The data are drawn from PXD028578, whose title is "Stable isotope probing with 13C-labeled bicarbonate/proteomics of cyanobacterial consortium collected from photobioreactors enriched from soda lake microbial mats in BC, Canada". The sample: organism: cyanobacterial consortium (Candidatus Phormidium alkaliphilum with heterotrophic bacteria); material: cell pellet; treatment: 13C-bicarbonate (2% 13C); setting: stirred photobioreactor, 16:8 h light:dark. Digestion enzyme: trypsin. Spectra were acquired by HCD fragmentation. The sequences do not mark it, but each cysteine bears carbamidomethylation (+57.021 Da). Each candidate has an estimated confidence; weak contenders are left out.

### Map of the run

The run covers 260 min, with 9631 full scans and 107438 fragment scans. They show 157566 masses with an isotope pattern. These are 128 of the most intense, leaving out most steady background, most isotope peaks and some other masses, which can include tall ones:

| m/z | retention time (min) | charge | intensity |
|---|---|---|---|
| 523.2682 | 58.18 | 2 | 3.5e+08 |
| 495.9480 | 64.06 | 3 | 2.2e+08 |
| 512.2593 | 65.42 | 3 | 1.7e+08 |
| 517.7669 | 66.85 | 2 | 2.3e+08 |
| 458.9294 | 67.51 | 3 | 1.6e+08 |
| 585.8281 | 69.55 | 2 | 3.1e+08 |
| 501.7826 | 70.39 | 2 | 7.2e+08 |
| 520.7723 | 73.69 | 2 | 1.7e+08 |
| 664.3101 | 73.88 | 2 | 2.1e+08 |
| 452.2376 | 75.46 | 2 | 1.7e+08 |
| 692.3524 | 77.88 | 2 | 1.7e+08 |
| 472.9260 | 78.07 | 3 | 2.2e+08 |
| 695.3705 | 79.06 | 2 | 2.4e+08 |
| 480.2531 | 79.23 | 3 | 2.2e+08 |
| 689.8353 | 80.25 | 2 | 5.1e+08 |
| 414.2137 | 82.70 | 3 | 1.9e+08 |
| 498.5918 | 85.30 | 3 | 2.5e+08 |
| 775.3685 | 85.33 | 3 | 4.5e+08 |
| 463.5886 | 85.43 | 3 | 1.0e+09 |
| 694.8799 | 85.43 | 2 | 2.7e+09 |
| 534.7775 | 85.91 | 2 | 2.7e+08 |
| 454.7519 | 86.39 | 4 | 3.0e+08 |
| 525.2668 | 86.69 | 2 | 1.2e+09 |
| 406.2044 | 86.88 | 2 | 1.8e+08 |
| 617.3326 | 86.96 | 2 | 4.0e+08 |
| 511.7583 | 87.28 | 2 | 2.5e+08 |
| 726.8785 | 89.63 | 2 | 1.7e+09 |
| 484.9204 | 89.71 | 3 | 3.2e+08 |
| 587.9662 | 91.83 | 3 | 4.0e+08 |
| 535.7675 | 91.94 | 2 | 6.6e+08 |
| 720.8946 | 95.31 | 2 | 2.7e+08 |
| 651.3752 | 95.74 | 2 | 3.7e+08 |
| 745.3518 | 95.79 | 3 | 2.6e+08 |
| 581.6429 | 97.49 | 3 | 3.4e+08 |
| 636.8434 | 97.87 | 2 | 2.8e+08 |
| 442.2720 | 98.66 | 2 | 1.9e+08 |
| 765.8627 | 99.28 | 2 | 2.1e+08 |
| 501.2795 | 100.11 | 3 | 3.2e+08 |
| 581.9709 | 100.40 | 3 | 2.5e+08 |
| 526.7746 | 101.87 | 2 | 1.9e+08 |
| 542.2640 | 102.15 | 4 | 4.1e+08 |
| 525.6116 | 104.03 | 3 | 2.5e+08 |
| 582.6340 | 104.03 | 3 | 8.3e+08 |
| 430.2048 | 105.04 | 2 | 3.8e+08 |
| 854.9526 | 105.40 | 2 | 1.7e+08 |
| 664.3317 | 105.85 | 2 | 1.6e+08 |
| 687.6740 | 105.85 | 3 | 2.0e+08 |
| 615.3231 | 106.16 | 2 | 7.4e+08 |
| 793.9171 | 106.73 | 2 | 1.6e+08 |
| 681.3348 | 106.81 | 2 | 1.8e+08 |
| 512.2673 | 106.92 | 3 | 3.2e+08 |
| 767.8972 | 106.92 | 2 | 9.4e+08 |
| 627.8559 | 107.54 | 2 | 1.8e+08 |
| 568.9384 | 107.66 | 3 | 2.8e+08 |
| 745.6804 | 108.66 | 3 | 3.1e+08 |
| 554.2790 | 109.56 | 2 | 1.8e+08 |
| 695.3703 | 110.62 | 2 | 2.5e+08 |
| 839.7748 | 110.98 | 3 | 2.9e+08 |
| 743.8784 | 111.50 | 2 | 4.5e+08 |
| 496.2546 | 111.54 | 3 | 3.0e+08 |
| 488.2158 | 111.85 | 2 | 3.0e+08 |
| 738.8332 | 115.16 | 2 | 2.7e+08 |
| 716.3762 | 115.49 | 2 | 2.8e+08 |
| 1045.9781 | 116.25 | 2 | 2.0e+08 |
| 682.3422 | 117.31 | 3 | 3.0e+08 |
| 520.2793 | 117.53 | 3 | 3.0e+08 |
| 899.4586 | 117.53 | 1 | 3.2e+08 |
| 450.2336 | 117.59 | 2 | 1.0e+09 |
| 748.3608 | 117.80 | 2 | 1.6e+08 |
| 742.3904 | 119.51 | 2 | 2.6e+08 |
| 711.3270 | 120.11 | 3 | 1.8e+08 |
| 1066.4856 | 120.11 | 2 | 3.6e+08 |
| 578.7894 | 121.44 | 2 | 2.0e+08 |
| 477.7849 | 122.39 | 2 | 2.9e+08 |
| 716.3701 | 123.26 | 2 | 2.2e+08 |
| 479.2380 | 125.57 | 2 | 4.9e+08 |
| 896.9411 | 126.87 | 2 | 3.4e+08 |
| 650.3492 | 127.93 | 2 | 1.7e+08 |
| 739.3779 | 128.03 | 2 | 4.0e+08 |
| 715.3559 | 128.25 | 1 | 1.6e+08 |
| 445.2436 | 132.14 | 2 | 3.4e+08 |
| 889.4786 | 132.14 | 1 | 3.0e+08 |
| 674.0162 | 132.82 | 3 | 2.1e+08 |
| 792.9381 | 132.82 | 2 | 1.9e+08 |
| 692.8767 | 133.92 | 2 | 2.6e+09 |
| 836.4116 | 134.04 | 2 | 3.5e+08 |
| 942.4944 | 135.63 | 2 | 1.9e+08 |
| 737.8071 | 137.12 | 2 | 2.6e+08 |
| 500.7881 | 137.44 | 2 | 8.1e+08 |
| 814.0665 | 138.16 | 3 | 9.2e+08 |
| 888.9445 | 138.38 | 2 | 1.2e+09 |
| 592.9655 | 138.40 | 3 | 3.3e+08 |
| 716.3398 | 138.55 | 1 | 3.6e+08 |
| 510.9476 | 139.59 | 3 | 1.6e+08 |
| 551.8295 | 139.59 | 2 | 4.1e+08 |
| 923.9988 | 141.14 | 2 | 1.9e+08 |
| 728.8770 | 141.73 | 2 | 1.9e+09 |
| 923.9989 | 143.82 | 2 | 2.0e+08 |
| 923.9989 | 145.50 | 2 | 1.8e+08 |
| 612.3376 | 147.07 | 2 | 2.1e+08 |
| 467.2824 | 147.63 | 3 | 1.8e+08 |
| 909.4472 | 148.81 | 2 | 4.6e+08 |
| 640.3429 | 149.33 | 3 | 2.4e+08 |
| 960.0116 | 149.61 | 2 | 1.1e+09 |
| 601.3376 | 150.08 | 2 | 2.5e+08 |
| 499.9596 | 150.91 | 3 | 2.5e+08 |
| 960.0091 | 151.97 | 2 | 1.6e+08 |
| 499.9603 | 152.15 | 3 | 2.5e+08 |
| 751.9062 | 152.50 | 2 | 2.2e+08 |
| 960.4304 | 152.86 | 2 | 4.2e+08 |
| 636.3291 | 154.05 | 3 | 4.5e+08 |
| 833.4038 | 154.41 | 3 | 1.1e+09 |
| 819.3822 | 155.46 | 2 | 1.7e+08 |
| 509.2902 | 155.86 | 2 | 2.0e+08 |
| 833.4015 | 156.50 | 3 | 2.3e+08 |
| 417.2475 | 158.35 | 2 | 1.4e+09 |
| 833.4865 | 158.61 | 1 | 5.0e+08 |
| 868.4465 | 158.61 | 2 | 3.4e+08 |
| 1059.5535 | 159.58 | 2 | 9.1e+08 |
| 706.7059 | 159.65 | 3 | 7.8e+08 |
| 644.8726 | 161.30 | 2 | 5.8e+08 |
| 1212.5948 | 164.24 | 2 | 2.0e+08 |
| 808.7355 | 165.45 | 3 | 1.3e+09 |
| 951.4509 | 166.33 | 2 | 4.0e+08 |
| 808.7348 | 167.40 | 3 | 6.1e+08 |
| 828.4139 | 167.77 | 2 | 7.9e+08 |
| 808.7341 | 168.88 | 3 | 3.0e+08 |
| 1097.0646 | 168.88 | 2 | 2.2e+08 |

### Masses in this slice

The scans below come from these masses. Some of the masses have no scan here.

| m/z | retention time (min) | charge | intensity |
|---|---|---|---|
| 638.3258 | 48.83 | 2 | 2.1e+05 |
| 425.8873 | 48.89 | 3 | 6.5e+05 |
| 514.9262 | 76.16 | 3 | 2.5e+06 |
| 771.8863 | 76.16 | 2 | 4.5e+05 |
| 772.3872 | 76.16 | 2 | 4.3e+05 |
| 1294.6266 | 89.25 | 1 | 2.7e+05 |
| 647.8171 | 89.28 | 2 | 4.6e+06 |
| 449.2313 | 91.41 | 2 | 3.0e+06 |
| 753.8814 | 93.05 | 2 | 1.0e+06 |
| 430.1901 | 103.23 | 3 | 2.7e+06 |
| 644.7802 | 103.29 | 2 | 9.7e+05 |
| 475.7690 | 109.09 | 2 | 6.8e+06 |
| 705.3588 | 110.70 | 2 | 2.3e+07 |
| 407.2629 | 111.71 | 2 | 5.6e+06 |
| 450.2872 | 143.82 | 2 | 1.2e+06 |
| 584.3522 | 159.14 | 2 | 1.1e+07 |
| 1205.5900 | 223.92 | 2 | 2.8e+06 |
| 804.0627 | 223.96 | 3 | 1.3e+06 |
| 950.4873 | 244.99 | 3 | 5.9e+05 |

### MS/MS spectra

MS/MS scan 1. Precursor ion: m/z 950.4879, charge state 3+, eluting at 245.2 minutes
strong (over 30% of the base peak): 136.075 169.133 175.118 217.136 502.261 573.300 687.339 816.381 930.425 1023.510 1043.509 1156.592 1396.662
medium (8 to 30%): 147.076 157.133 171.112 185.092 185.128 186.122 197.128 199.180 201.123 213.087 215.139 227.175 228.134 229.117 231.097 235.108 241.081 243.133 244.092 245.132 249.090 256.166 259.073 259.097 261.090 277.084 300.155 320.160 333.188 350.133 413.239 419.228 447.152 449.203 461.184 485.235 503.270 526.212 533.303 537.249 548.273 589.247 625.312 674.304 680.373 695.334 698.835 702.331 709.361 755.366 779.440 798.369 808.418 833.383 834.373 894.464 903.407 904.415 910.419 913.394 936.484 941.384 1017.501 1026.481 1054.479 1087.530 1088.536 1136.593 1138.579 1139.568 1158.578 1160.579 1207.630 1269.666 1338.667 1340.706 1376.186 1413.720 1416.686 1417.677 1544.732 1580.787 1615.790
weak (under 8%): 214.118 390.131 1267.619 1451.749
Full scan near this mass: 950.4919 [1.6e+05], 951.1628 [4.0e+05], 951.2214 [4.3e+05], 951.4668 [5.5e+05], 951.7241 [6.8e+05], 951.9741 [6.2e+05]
Identified fragments:
y1 +R: 175.118
y4 +PTE: 502.261
y5 +A: 573.300
y6 +N: 687.339
y7 +E: 816.381
y8 +N: 930.425
y9 +I: 1043.509
y10 +L: 1156.592
y11 +L: 1269.666
y12 +A: 1340.706
b3 +VGV: 256.166
b4 +Y: 419.228
b5 +E: 548.273
b6 +F: 695.334
b7 +L: 808.418
b8 +Q: 936.484
b10 +TT: 1138.579
b11 +E: 1267.619
b12 +E: 1396.662
b14 +LA: 1580.787
y4-NH3: 485.235
y7-H2O: 798.369
y8-NH3: 913.394
y9-NH3: 1026.481
y10-NH3: 1139.568
y23-NH3 2+: 1338.667
internal LA-CO: 157.133
internal LA: 185.128
internal LL-CO: 199.180
internal TE-H2O: 213.087
internal EL-CO: 215.139
internal LL: 227.175
internal IN: 228.134
internal TE: 231.097
internal EL: 243.133
internal NE: 244.092
internal GVY: 320.160
internal GVYE: 449.203
internal TTEE: 461.184
Y immonium: 136.075
Top candidate: VGVYEFLQTTEELALLINENAPTER (firm)

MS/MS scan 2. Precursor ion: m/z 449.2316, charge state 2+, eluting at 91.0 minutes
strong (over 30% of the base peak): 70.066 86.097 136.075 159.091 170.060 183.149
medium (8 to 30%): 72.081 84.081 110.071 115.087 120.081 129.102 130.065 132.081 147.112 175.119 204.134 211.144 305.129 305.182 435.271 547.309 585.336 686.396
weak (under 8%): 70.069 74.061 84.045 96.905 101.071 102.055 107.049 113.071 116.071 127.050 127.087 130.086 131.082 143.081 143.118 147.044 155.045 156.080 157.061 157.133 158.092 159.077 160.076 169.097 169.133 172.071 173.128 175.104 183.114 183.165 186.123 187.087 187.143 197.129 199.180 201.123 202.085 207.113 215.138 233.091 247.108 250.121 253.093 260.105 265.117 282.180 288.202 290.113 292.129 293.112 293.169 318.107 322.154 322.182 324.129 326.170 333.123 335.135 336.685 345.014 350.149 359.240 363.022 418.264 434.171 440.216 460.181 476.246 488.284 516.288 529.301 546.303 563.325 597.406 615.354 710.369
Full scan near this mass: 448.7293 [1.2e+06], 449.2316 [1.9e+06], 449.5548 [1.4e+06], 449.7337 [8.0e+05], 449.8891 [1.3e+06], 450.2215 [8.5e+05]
Identified fragments:
y1 +K: 147.112
y2 +G: 204.134
y3 +T: 305.182
y4 +L: 418.264
y5 +E: 547.309
y6 +Y: 710.369
b2 +WY: 350.149
y1-H2O: 129.102
y1-NH3: 130.086
y2-H2O: 186.123
y4-NH3 2+: 201.123
y5-H2O: 529.301
a2: 322.154
parent-NH3 2+: 440.216
T immonium: 74.061
E-H2O immonium: 84.045
K-NH3 immonium: 84.081
L/I immonium: 86.097
E immonium: 102.055
Y immonium: 136.075
W immonium: 159.091
Top candidate: WYELTGK via the M+1 peak (good); else GNYQLFR (speculative)

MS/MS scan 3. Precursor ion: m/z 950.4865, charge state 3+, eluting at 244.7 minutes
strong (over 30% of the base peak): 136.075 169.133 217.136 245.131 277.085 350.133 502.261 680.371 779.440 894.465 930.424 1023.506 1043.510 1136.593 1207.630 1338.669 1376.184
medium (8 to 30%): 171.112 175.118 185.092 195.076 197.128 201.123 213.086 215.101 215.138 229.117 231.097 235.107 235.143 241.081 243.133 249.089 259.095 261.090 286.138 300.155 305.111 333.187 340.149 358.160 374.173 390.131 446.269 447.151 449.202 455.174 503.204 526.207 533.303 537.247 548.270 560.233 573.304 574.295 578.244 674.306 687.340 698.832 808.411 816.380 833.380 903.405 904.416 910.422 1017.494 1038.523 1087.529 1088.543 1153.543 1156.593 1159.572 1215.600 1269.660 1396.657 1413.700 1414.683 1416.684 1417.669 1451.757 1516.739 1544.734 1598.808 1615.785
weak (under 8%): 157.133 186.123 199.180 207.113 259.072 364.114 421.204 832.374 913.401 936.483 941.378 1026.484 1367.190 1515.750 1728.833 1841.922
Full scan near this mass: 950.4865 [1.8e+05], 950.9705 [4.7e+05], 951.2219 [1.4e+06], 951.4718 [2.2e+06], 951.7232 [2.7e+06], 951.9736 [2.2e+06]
The same precursor as scan 1. Recurring here: scan 1's y1, y4, y5, y6, y7, y8, y9 and y10.
Identified fragments:
y1 +R: 175.118
y4 +PTE: 502.261
y5 +A: 573.304
y6 +N: 687.340
y7 +E: 816.380
y8 +N: 930.424
y9 +I: 1043.510
y10 +L: 1156.593
b5: 548.270
b8 +FLQ: 936.483
b12: 1396.657
y8-NH3: 913.401
y9-NH3: 1026.484
y23-NH3 2+: 1338.669
y24-NH3 2+: 1367.190
internal GVYE: 449.202
Y immonium: 136.075
Top candidate: VGVYEFLQTTEELALLINENAPTER (firm)

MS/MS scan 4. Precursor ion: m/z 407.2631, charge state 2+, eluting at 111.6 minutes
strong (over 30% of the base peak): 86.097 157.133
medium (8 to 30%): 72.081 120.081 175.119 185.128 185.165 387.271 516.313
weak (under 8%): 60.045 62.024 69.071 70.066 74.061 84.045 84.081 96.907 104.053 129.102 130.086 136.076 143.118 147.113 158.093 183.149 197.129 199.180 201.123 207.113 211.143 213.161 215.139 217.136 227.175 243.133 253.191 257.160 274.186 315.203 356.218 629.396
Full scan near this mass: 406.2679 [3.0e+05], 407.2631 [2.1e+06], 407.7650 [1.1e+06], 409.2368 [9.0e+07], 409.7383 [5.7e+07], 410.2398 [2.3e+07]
Identified fragments:
y1 +R: 175.119
y2 +V: 274.186
y3 +I: 387.271
y4 +E: 516.313
y5 +I: 629.396
y5 2+: 315.203
b2 +AL: 185.128
y1-NH3: 158.093
y2-NH3: 257.160
a2: 157.133
internal IV-CO: 185.165
internal LI-CO: 199.180
internal IV: 213.161
internal IE-CO: 215.139
internal LI: 227.175
internal IE: 243.133
internal LIE: 356.218
V immonium: 72.081
E-H2O immonium: 84.045
L/I immonium: 86.097
Top candidate: ALIEIVR (good)

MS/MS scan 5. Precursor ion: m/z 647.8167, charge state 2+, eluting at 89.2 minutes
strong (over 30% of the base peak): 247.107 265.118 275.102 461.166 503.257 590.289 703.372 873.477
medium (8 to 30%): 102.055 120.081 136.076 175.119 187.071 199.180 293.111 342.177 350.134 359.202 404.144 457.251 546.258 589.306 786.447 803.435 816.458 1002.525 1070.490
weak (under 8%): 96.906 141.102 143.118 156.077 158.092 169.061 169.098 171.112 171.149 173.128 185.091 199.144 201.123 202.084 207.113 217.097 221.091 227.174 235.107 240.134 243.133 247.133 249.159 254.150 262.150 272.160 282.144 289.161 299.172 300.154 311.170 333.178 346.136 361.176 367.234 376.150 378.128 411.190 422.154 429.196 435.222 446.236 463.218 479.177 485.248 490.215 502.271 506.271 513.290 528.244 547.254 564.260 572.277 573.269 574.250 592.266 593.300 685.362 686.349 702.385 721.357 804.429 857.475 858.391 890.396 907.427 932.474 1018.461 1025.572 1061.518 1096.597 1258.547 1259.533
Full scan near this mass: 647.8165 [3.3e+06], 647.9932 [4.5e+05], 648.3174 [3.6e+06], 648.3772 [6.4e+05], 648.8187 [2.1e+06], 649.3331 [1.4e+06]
Identified fragments:
y1 +R: 175.119
y2 +S: 262.150
y3 +P: 359.202
y4 +S: 446.236
y5 +G: 503.257
y6 +S: 590.289
y7 +I: 703.372
y8 +I: 816.458
y9 +G: 873.477
y10 +E: 1002.525
b2 +EY: 293.111
b3 +E: 422.154
b4 +G: 479.177
b5 +I: 592.266
y1-NH3: 158.092
y3-NH3: 342.177
y5-H2O: 485.248
y6-H2O: 572.277
y7-H2O: 685.362
y7-NH3: 686.349
b2-H2O: 275.102
b3-H2O: 404.144
b4-H2O: 461.166
b5-H2O: 574.250
a1: 102.055
a2: 265.118
internal GI-CO: 143.118
internal EG-H2O: 169.061
internal GI: 171.112
internal IS-CO: 173.128
internal SP: 185.091
internal EG: 187.071
internal II-CO: 199.180
internal IS: 201.123
internal II: 227.174
internal EGI-H2O: 282.144
internal EGI: 300.154
internal YEG: 350.134
internal YEGI: 463.218
Y immonium: 136.076
Top candidate: EYEGIISGSPSR (firm)

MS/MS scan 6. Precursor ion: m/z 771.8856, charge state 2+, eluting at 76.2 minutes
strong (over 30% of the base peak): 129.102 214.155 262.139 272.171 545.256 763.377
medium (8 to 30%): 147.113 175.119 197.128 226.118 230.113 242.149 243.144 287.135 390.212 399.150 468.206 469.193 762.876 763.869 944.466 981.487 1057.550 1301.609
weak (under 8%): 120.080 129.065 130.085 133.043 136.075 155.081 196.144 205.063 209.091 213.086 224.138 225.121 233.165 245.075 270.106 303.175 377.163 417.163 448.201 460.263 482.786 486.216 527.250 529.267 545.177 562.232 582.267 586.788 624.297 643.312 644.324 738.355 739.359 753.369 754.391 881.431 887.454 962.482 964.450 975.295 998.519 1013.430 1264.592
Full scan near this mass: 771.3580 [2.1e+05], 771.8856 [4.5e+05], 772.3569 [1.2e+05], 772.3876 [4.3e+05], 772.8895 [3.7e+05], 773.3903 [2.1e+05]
Identified fragments:
y1 +K: 147.113
y2 +D: 262.139
y3 +D: 377.163
y4 +A: 448.201
y5 +P: 545.256
y6 +V: 644.324
y8 +DK: 887.454
y9 +G: 944.466
y10 +L: 1057.550
y11 2+ +D: 586.788
y12 +E: 1301.609
b2 +QI: 242.149
b4 +ED: 486.216
b9: 998.519
y1-H2O: 129.102
y1-NH3: 130.085
y5-H2O: 527.250
b2-H2O: 224.138
b2-NH3: 225.121
b4-H2O: 468.206
b4-NH3: 469.193
b5-NH3: 582.267
b8-H2O: 881.431
b9-NH3: 981.487
b12-NH3: 1264.592
a2: 214.155
parent-H2O 2+: 762.876
parent-NH3 2+: 763.377
internal VP: 197.128
internal ED: 245.075
internal PADD: 399.150
Top candidate: QIEDLGDKVPADDK (firm)

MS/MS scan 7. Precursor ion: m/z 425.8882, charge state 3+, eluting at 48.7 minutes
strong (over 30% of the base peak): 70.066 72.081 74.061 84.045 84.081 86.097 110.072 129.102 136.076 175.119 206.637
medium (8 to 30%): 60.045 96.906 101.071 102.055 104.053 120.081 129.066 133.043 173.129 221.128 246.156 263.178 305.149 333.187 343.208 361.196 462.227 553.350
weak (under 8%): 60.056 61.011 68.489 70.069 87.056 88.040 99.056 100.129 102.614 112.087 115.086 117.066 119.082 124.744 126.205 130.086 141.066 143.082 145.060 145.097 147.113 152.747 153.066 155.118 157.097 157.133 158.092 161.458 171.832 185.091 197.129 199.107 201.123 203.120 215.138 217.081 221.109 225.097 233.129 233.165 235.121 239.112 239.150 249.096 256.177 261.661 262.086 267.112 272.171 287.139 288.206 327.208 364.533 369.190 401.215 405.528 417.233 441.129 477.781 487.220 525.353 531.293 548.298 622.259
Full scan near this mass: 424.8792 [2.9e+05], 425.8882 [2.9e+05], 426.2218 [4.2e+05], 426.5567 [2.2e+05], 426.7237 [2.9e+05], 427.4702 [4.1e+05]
Identified fragments:
y1 +R: 175.119
y2 +A: 246.156
y3 +S: 333.187
y4 +E: 462.227
y5 +C: 622.259
b2 +VR: 256.177
b3 +S: 343.208
b5 +PL: 553.350
y1-NH3: 158.092
b2-NH3: 239.150
b2-NH3 2+: 120.081
a5: 525.353
S immonium: 60.045
P immonium: 70.066
V immonium: 72.081
T immonium: 74.061
E-H2O immonium: 84.045
L/I immonium: 86.097
E immonium: 102.055
R-NH3 immonium: 112.087
C(cam) immonium: 133.043
Top candidate: VRSPLTCESAR (good)

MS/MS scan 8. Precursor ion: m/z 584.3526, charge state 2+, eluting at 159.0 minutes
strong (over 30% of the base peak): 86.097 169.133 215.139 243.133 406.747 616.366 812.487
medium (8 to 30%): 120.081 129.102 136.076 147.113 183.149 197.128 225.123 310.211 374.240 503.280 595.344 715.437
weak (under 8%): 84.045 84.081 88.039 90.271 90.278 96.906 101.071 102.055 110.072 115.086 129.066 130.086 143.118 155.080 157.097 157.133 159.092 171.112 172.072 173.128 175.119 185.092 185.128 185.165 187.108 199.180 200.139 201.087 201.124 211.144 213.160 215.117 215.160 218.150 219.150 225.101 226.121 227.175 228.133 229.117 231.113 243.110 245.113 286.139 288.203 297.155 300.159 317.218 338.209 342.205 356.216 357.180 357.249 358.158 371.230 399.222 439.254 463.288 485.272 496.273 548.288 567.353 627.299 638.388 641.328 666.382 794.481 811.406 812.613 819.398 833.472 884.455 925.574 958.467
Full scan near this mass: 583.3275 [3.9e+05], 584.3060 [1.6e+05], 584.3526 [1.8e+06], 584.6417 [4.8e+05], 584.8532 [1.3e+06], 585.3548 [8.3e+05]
Identified fragments: no ion series assigned
Top candidate: no confident match

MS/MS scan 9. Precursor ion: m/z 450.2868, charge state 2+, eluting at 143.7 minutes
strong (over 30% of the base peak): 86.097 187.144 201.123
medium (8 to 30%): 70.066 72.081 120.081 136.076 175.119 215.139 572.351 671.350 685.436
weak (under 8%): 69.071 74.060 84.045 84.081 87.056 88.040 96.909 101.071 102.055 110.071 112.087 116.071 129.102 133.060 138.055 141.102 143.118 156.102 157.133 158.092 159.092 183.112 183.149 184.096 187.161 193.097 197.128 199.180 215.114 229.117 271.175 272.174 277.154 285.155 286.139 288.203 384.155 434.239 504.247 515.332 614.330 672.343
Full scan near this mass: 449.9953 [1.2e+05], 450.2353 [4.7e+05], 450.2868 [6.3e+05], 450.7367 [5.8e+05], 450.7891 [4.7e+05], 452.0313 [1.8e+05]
Identified fragments: no ion series assigned
Top candidate: none found

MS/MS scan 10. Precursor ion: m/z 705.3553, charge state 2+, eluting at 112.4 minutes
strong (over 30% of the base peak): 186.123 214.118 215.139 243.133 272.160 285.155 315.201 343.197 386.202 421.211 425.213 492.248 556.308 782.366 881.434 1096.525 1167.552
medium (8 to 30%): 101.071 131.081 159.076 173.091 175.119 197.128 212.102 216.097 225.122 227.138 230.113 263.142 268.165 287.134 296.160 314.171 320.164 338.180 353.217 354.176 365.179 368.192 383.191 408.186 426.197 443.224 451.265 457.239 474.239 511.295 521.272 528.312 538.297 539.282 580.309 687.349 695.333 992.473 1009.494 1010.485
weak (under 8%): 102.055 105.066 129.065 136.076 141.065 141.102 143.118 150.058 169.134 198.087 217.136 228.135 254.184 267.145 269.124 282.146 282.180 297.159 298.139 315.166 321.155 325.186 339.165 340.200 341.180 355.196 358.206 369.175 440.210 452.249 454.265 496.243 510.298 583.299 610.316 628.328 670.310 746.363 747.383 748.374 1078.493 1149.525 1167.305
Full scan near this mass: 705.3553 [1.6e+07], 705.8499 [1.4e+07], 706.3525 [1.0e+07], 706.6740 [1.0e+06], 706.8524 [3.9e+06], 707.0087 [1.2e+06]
Identified fragments:
y1 +R: 175.119
y2 +Y: 338.180
y3 +L: 451.265
y4 +E: 580.309
y5 +D: 695.333
y6 +S: 782.366
y7 +V: 881.434
y8 +Q: 1009.494
y9 +S: 1096.525
y10 +A: 1167.552
b2 +EL: 243.133
b3 +A: 314.171
b6 +SQV: 628.328
y2-NH3: 321.155
y8-NH3: 992.473
y8-H2O 2+: 496.243
b2-H2O: 225.122
b3-H2O: 296.160
b4-H2O: 383.191
b6-H2O: 610.316
a1: 102.055
a2: 215.139
internal ASQ-H2O: 269.124
internal LAS: 272.160
internal ASQ: 287.134
internal SQV: 315.166
internal ASQV: 386.202
Q immonium: 101.071
Y immonium: 136.076
Top candidate: ELASQVSDELYR (good)

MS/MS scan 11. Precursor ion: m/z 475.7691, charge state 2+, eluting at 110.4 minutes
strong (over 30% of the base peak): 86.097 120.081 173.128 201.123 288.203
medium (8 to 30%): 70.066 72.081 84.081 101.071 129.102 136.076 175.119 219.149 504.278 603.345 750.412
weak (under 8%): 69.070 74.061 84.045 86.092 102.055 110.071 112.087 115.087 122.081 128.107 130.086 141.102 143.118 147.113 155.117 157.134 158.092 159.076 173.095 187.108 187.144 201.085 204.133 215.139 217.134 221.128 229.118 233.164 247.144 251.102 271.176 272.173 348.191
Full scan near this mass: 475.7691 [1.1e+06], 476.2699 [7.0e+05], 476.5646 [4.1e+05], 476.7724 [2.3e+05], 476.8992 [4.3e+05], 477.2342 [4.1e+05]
Identified fragments: no ion series assigned
Top candidate: no peptide assigned

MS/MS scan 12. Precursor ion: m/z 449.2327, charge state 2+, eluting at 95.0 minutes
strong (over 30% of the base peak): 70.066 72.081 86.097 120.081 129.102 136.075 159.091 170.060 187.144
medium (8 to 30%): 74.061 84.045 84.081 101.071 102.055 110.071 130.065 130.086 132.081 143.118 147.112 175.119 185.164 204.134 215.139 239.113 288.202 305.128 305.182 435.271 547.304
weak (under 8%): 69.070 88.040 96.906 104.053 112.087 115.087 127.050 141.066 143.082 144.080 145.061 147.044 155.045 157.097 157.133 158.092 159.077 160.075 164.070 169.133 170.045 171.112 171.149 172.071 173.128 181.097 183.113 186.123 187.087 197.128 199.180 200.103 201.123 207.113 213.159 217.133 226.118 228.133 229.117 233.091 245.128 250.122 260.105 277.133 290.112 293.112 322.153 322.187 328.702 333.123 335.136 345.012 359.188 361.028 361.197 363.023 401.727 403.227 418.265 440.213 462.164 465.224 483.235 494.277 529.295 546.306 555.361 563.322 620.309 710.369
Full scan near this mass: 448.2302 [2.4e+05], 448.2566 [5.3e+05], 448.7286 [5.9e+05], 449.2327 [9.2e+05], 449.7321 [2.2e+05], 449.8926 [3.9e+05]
Identified fragments:
y1 +K: 147.112
y2 +G: 204.134
y3 +T: 305.182
y4 +L: 418.265
y5 +E: 547.304
y6 +Y: 710.369
y1-H2O: 129.102
y1-NH3: 130.086
y2-H2O: 186.123
y4-NH3 2+: 201.123
y5-H2O: 529.295
a2: 322.153
parent-NH3 2+: 440.213
T immonium: 74.061
E-H2O immonium: 84.045
K-NH3 immonium: 84.081
L/I immonium: 86.097
E immonium: 102.055
Y immonium: 136.075
W immonium: 159.091
Top candidate: WYELTGK via the M+1 peak (good); else GNYQLFR (speculative)

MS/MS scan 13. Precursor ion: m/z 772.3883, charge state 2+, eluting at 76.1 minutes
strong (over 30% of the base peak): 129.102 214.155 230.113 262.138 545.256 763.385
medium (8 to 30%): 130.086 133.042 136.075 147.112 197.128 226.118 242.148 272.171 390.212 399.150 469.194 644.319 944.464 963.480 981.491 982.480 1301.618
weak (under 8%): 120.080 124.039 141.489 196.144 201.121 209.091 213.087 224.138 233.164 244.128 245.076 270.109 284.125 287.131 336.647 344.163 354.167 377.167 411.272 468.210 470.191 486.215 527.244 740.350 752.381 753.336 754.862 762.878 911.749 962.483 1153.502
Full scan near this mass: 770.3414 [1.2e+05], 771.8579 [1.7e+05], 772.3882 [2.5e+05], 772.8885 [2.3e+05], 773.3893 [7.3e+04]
Identified fragments:
y1 +K: 147.112
y2 +D: 262.138
y3 +D: 377.167
y5 +PA: 545.256
y6 +V: 644.319
y9 +GDK: 944.464
y12 +EDL: 1301.618
b2 +QI: 242.148
b4 +ED: 486.215
y1-H2O: 129.102
y1-NH3: 130.086
y2-H2O: 244.128
y5-H2O: 527.244
b2-H2O: 224.138
b3-NH3: 354.167
b4-H2O: 468.210
b4-NH3: 469.194
b7-H2O: 753.336
b9-NH3: 981.491
a2: 214.155
parent-H2O 2+: 762.878
internal VP: 197.128
internal ED: 245.076
internal PAD: 284.125
internal PADD: 399.150
parent-H2O 2+ isotope: 763.385
Top candidate: QIEDLGDKVPADDK via the M+1 peak (firm)

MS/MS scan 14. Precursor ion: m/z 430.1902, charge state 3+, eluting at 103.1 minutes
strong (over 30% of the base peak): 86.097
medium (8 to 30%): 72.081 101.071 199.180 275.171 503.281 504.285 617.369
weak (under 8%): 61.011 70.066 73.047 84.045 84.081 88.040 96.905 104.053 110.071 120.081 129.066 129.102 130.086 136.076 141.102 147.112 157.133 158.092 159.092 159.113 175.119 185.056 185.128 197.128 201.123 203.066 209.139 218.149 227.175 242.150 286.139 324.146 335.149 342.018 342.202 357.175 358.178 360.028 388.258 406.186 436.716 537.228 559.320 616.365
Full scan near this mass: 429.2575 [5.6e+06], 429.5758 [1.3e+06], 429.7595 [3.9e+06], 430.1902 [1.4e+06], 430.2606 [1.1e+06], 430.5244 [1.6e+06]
Identified fragments:
y1 +R: 175.119
y2 +C: 335.149
y3 +A: 406.186
y4 +M: 537.228
y7 2+ +HVV: 436.716
y1-NH3: 158.092
a1: 88.040
a2: 203.066
V immonium: 72.081
M immonium: 104.053
H immonium: 110.071
W immonium: 159.092
Top candidate: DDWHVVMACR (firm)
Apparently also in the isolation window: GALIDIGAK, 2+, precursor 429.26. Ions: b2 129.066, y1 147.112, y2 218.149, b3 242.150, y3 275.171, y4 388.258, y5 503.281, y6 616.365

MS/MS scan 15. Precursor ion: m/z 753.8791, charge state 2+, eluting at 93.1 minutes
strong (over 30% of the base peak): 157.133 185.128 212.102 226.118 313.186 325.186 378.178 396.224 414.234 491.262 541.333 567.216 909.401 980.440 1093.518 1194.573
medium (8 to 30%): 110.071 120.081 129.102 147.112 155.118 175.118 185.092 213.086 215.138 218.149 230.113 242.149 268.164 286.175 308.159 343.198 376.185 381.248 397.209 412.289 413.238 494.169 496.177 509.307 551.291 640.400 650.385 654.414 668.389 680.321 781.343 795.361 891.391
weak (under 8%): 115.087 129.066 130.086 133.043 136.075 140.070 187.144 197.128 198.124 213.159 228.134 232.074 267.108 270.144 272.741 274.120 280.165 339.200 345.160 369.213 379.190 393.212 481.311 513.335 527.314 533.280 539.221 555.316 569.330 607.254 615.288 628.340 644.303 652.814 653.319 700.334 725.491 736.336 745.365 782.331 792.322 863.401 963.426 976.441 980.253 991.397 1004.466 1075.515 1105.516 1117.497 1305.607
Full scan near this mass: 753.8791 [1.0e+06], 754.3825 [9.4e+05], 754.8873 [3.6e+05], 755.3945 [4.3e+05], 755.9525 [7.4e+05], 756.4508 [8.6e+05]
Identified fragments:
y5: 551.291
y7 +DE: 795.361
y8 +N: 909.401
y9 +A: 980.440
y11 +TL: 1194.573
b2 +AL: 185.128
b3 +Q: 313.186
b4 +T: 414.234
b5 +L: 527.314
b10: 1093.518
y8-H2O: 891.391
y12-NH3: 1305.607
y12-H2O 2+: 652.814
b4-H2O: 396.224
b4-NH3: 397.209
b5-H2O: 509.307
b10-H2O: 1075.515
a2: 157.133
parent-NH3 2+: 745.365
internal TL-CO: 187.144
internal TL-H2O: 197.128
internal PQ-CO: 198.124
internal QT-H2O: 212.102
internal TL: 215.138
internal PQ: 226.118
internal QV: 228.134
internal QT: 230.113
internal LQ: 242.149
internal EH: 267.108
internal TLA-H2O: 268.164
internal TLA: 286.175
internal PQV: 325.186
internal LQT: 343.198
internal NDEH: 496.177
H immonium: 110.071
y12-H2O 2+ isotope: 653.319
Top candidate: ALQTLANDEHPQVA (firm)

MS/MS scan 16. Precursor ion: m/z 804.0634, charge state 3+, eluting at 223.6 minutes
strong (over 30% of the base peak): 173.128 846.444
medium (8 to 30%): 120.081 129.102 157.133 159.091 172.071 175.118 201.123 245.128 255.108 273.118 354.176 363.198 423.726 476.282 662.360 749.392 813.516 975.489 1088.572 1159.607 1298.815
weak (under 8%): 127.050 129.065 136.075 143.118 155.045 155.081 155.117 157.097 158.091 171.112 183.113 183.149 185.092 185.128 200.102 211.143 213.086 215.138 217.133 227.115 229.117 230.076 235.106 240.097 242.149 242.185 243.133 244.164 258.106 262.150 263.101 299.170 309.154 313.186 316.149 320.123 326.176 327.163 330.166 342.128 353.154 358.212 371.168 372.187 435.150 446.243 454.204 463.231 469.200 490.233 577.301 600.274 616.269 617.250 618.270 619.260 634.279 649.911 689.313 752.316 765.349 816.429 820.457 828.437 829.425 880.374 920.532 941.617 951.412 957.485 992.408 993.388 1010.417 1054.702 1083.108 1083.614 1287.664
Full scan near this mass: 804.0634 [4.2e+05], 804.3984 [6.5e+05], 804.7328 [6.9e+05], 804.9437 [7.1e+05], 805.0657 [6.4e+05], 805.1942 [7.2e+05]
Identified fragments:
y1 +R: 175.118
y2 +S: 262.150
y3 +T: 363.198
y4 +I: 476.282
y5 +W: 662.360
y6 +S: 749.392
y7 +P: 846.444
y7 2+: 423.726
y8 +E: 975.489
y9 +L: 1088.572
y10 +A: 1159.607
y11 +Q: 1287.664
b2 +GN: 172.071
b3 +T: 273.118
b4 +V: 372.187
b6 +DF: 634.279
b10: 1010.417
y1-NH3: 158.091
y7-H2O: 828.437
y7-NH3: 829.425
y8-H2O: 957.485
b2-NH3: 155.045
b3-H2O: 255.108
b4-H2O: 354.176
b5-H2O: 469.200
b6-H2O: 616.269
b6-NH3: 617.250
b10-H2O: 992.408
b10-NH3: 993.388
internal GL-CO: 143.118
internal PS-CO: 157.097
internal AL-CO: 157.133
internal GL: 171.112
internal TV-CO: 173.128
internal TV-H2O: 183.113
internal PS: 185.092
internal AL: 185.128
internal QA: 200.102
internal TV: 201.123
internal IT: 215.138
internal DF-CO: 235.106
internal LQ: 242.149
internal LE: 243.133
internal DF: 263.101
internal GLQ: 299.170
internal LQA: 313.186
internal TVD: 316.149
internal DFG: 320.123
internal PSW: 371.168
internal DFGD: 435.150
F immonium: 120.081
W immonium: 159.091
Top candidate: GNTVDFGDFGLQALEPSWITSR (firm)

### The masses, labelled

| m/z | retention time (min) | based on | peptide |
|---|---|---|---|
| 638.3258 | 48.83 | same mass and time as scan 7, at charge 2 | VRSPLTCESAR |
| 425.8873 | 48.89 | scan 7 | VRSPLTCESAR |
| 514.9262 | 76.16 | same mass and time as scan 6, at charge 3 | QIEDLGDKVPADDK |
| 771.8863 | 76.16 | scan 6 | QIEDLGDKVPADDK |
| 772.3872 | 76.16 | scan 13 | QIEDLGDKVPADDK via the M+1 peak |
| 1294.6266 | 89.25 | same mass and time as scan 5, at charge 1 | EYEGIISGSPSR |
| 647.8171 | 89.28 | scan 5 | EYEGIISGSPSR |
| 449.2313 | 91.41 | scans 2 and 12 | WYELTGK via the M+1 peak |
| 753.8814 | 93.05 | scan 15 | ALQTLANDEHPQVA |
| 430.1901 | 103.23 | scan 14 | DDWHVVMACR |
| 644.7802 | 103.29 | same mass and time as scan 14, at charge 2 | DDWHVVMACR |
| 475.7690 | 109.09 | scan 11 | not assigned |
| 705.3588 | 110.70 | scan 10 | ELASQVSDELYR |
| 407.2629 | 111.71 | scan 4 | ALIEIVR |
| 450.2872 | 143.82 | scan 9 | not assigned |
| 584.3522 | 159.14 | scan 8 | not assigned |
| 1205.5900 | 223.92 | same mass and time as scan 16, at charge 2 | GNTVDFGDFGLQALEPSWITSR |
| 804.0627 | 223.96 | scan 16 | GNTVDFGDFGLQALEPSWITSR |
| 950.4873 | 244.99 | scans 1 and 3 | VGVYEFLQTTEELALLINENAPTER |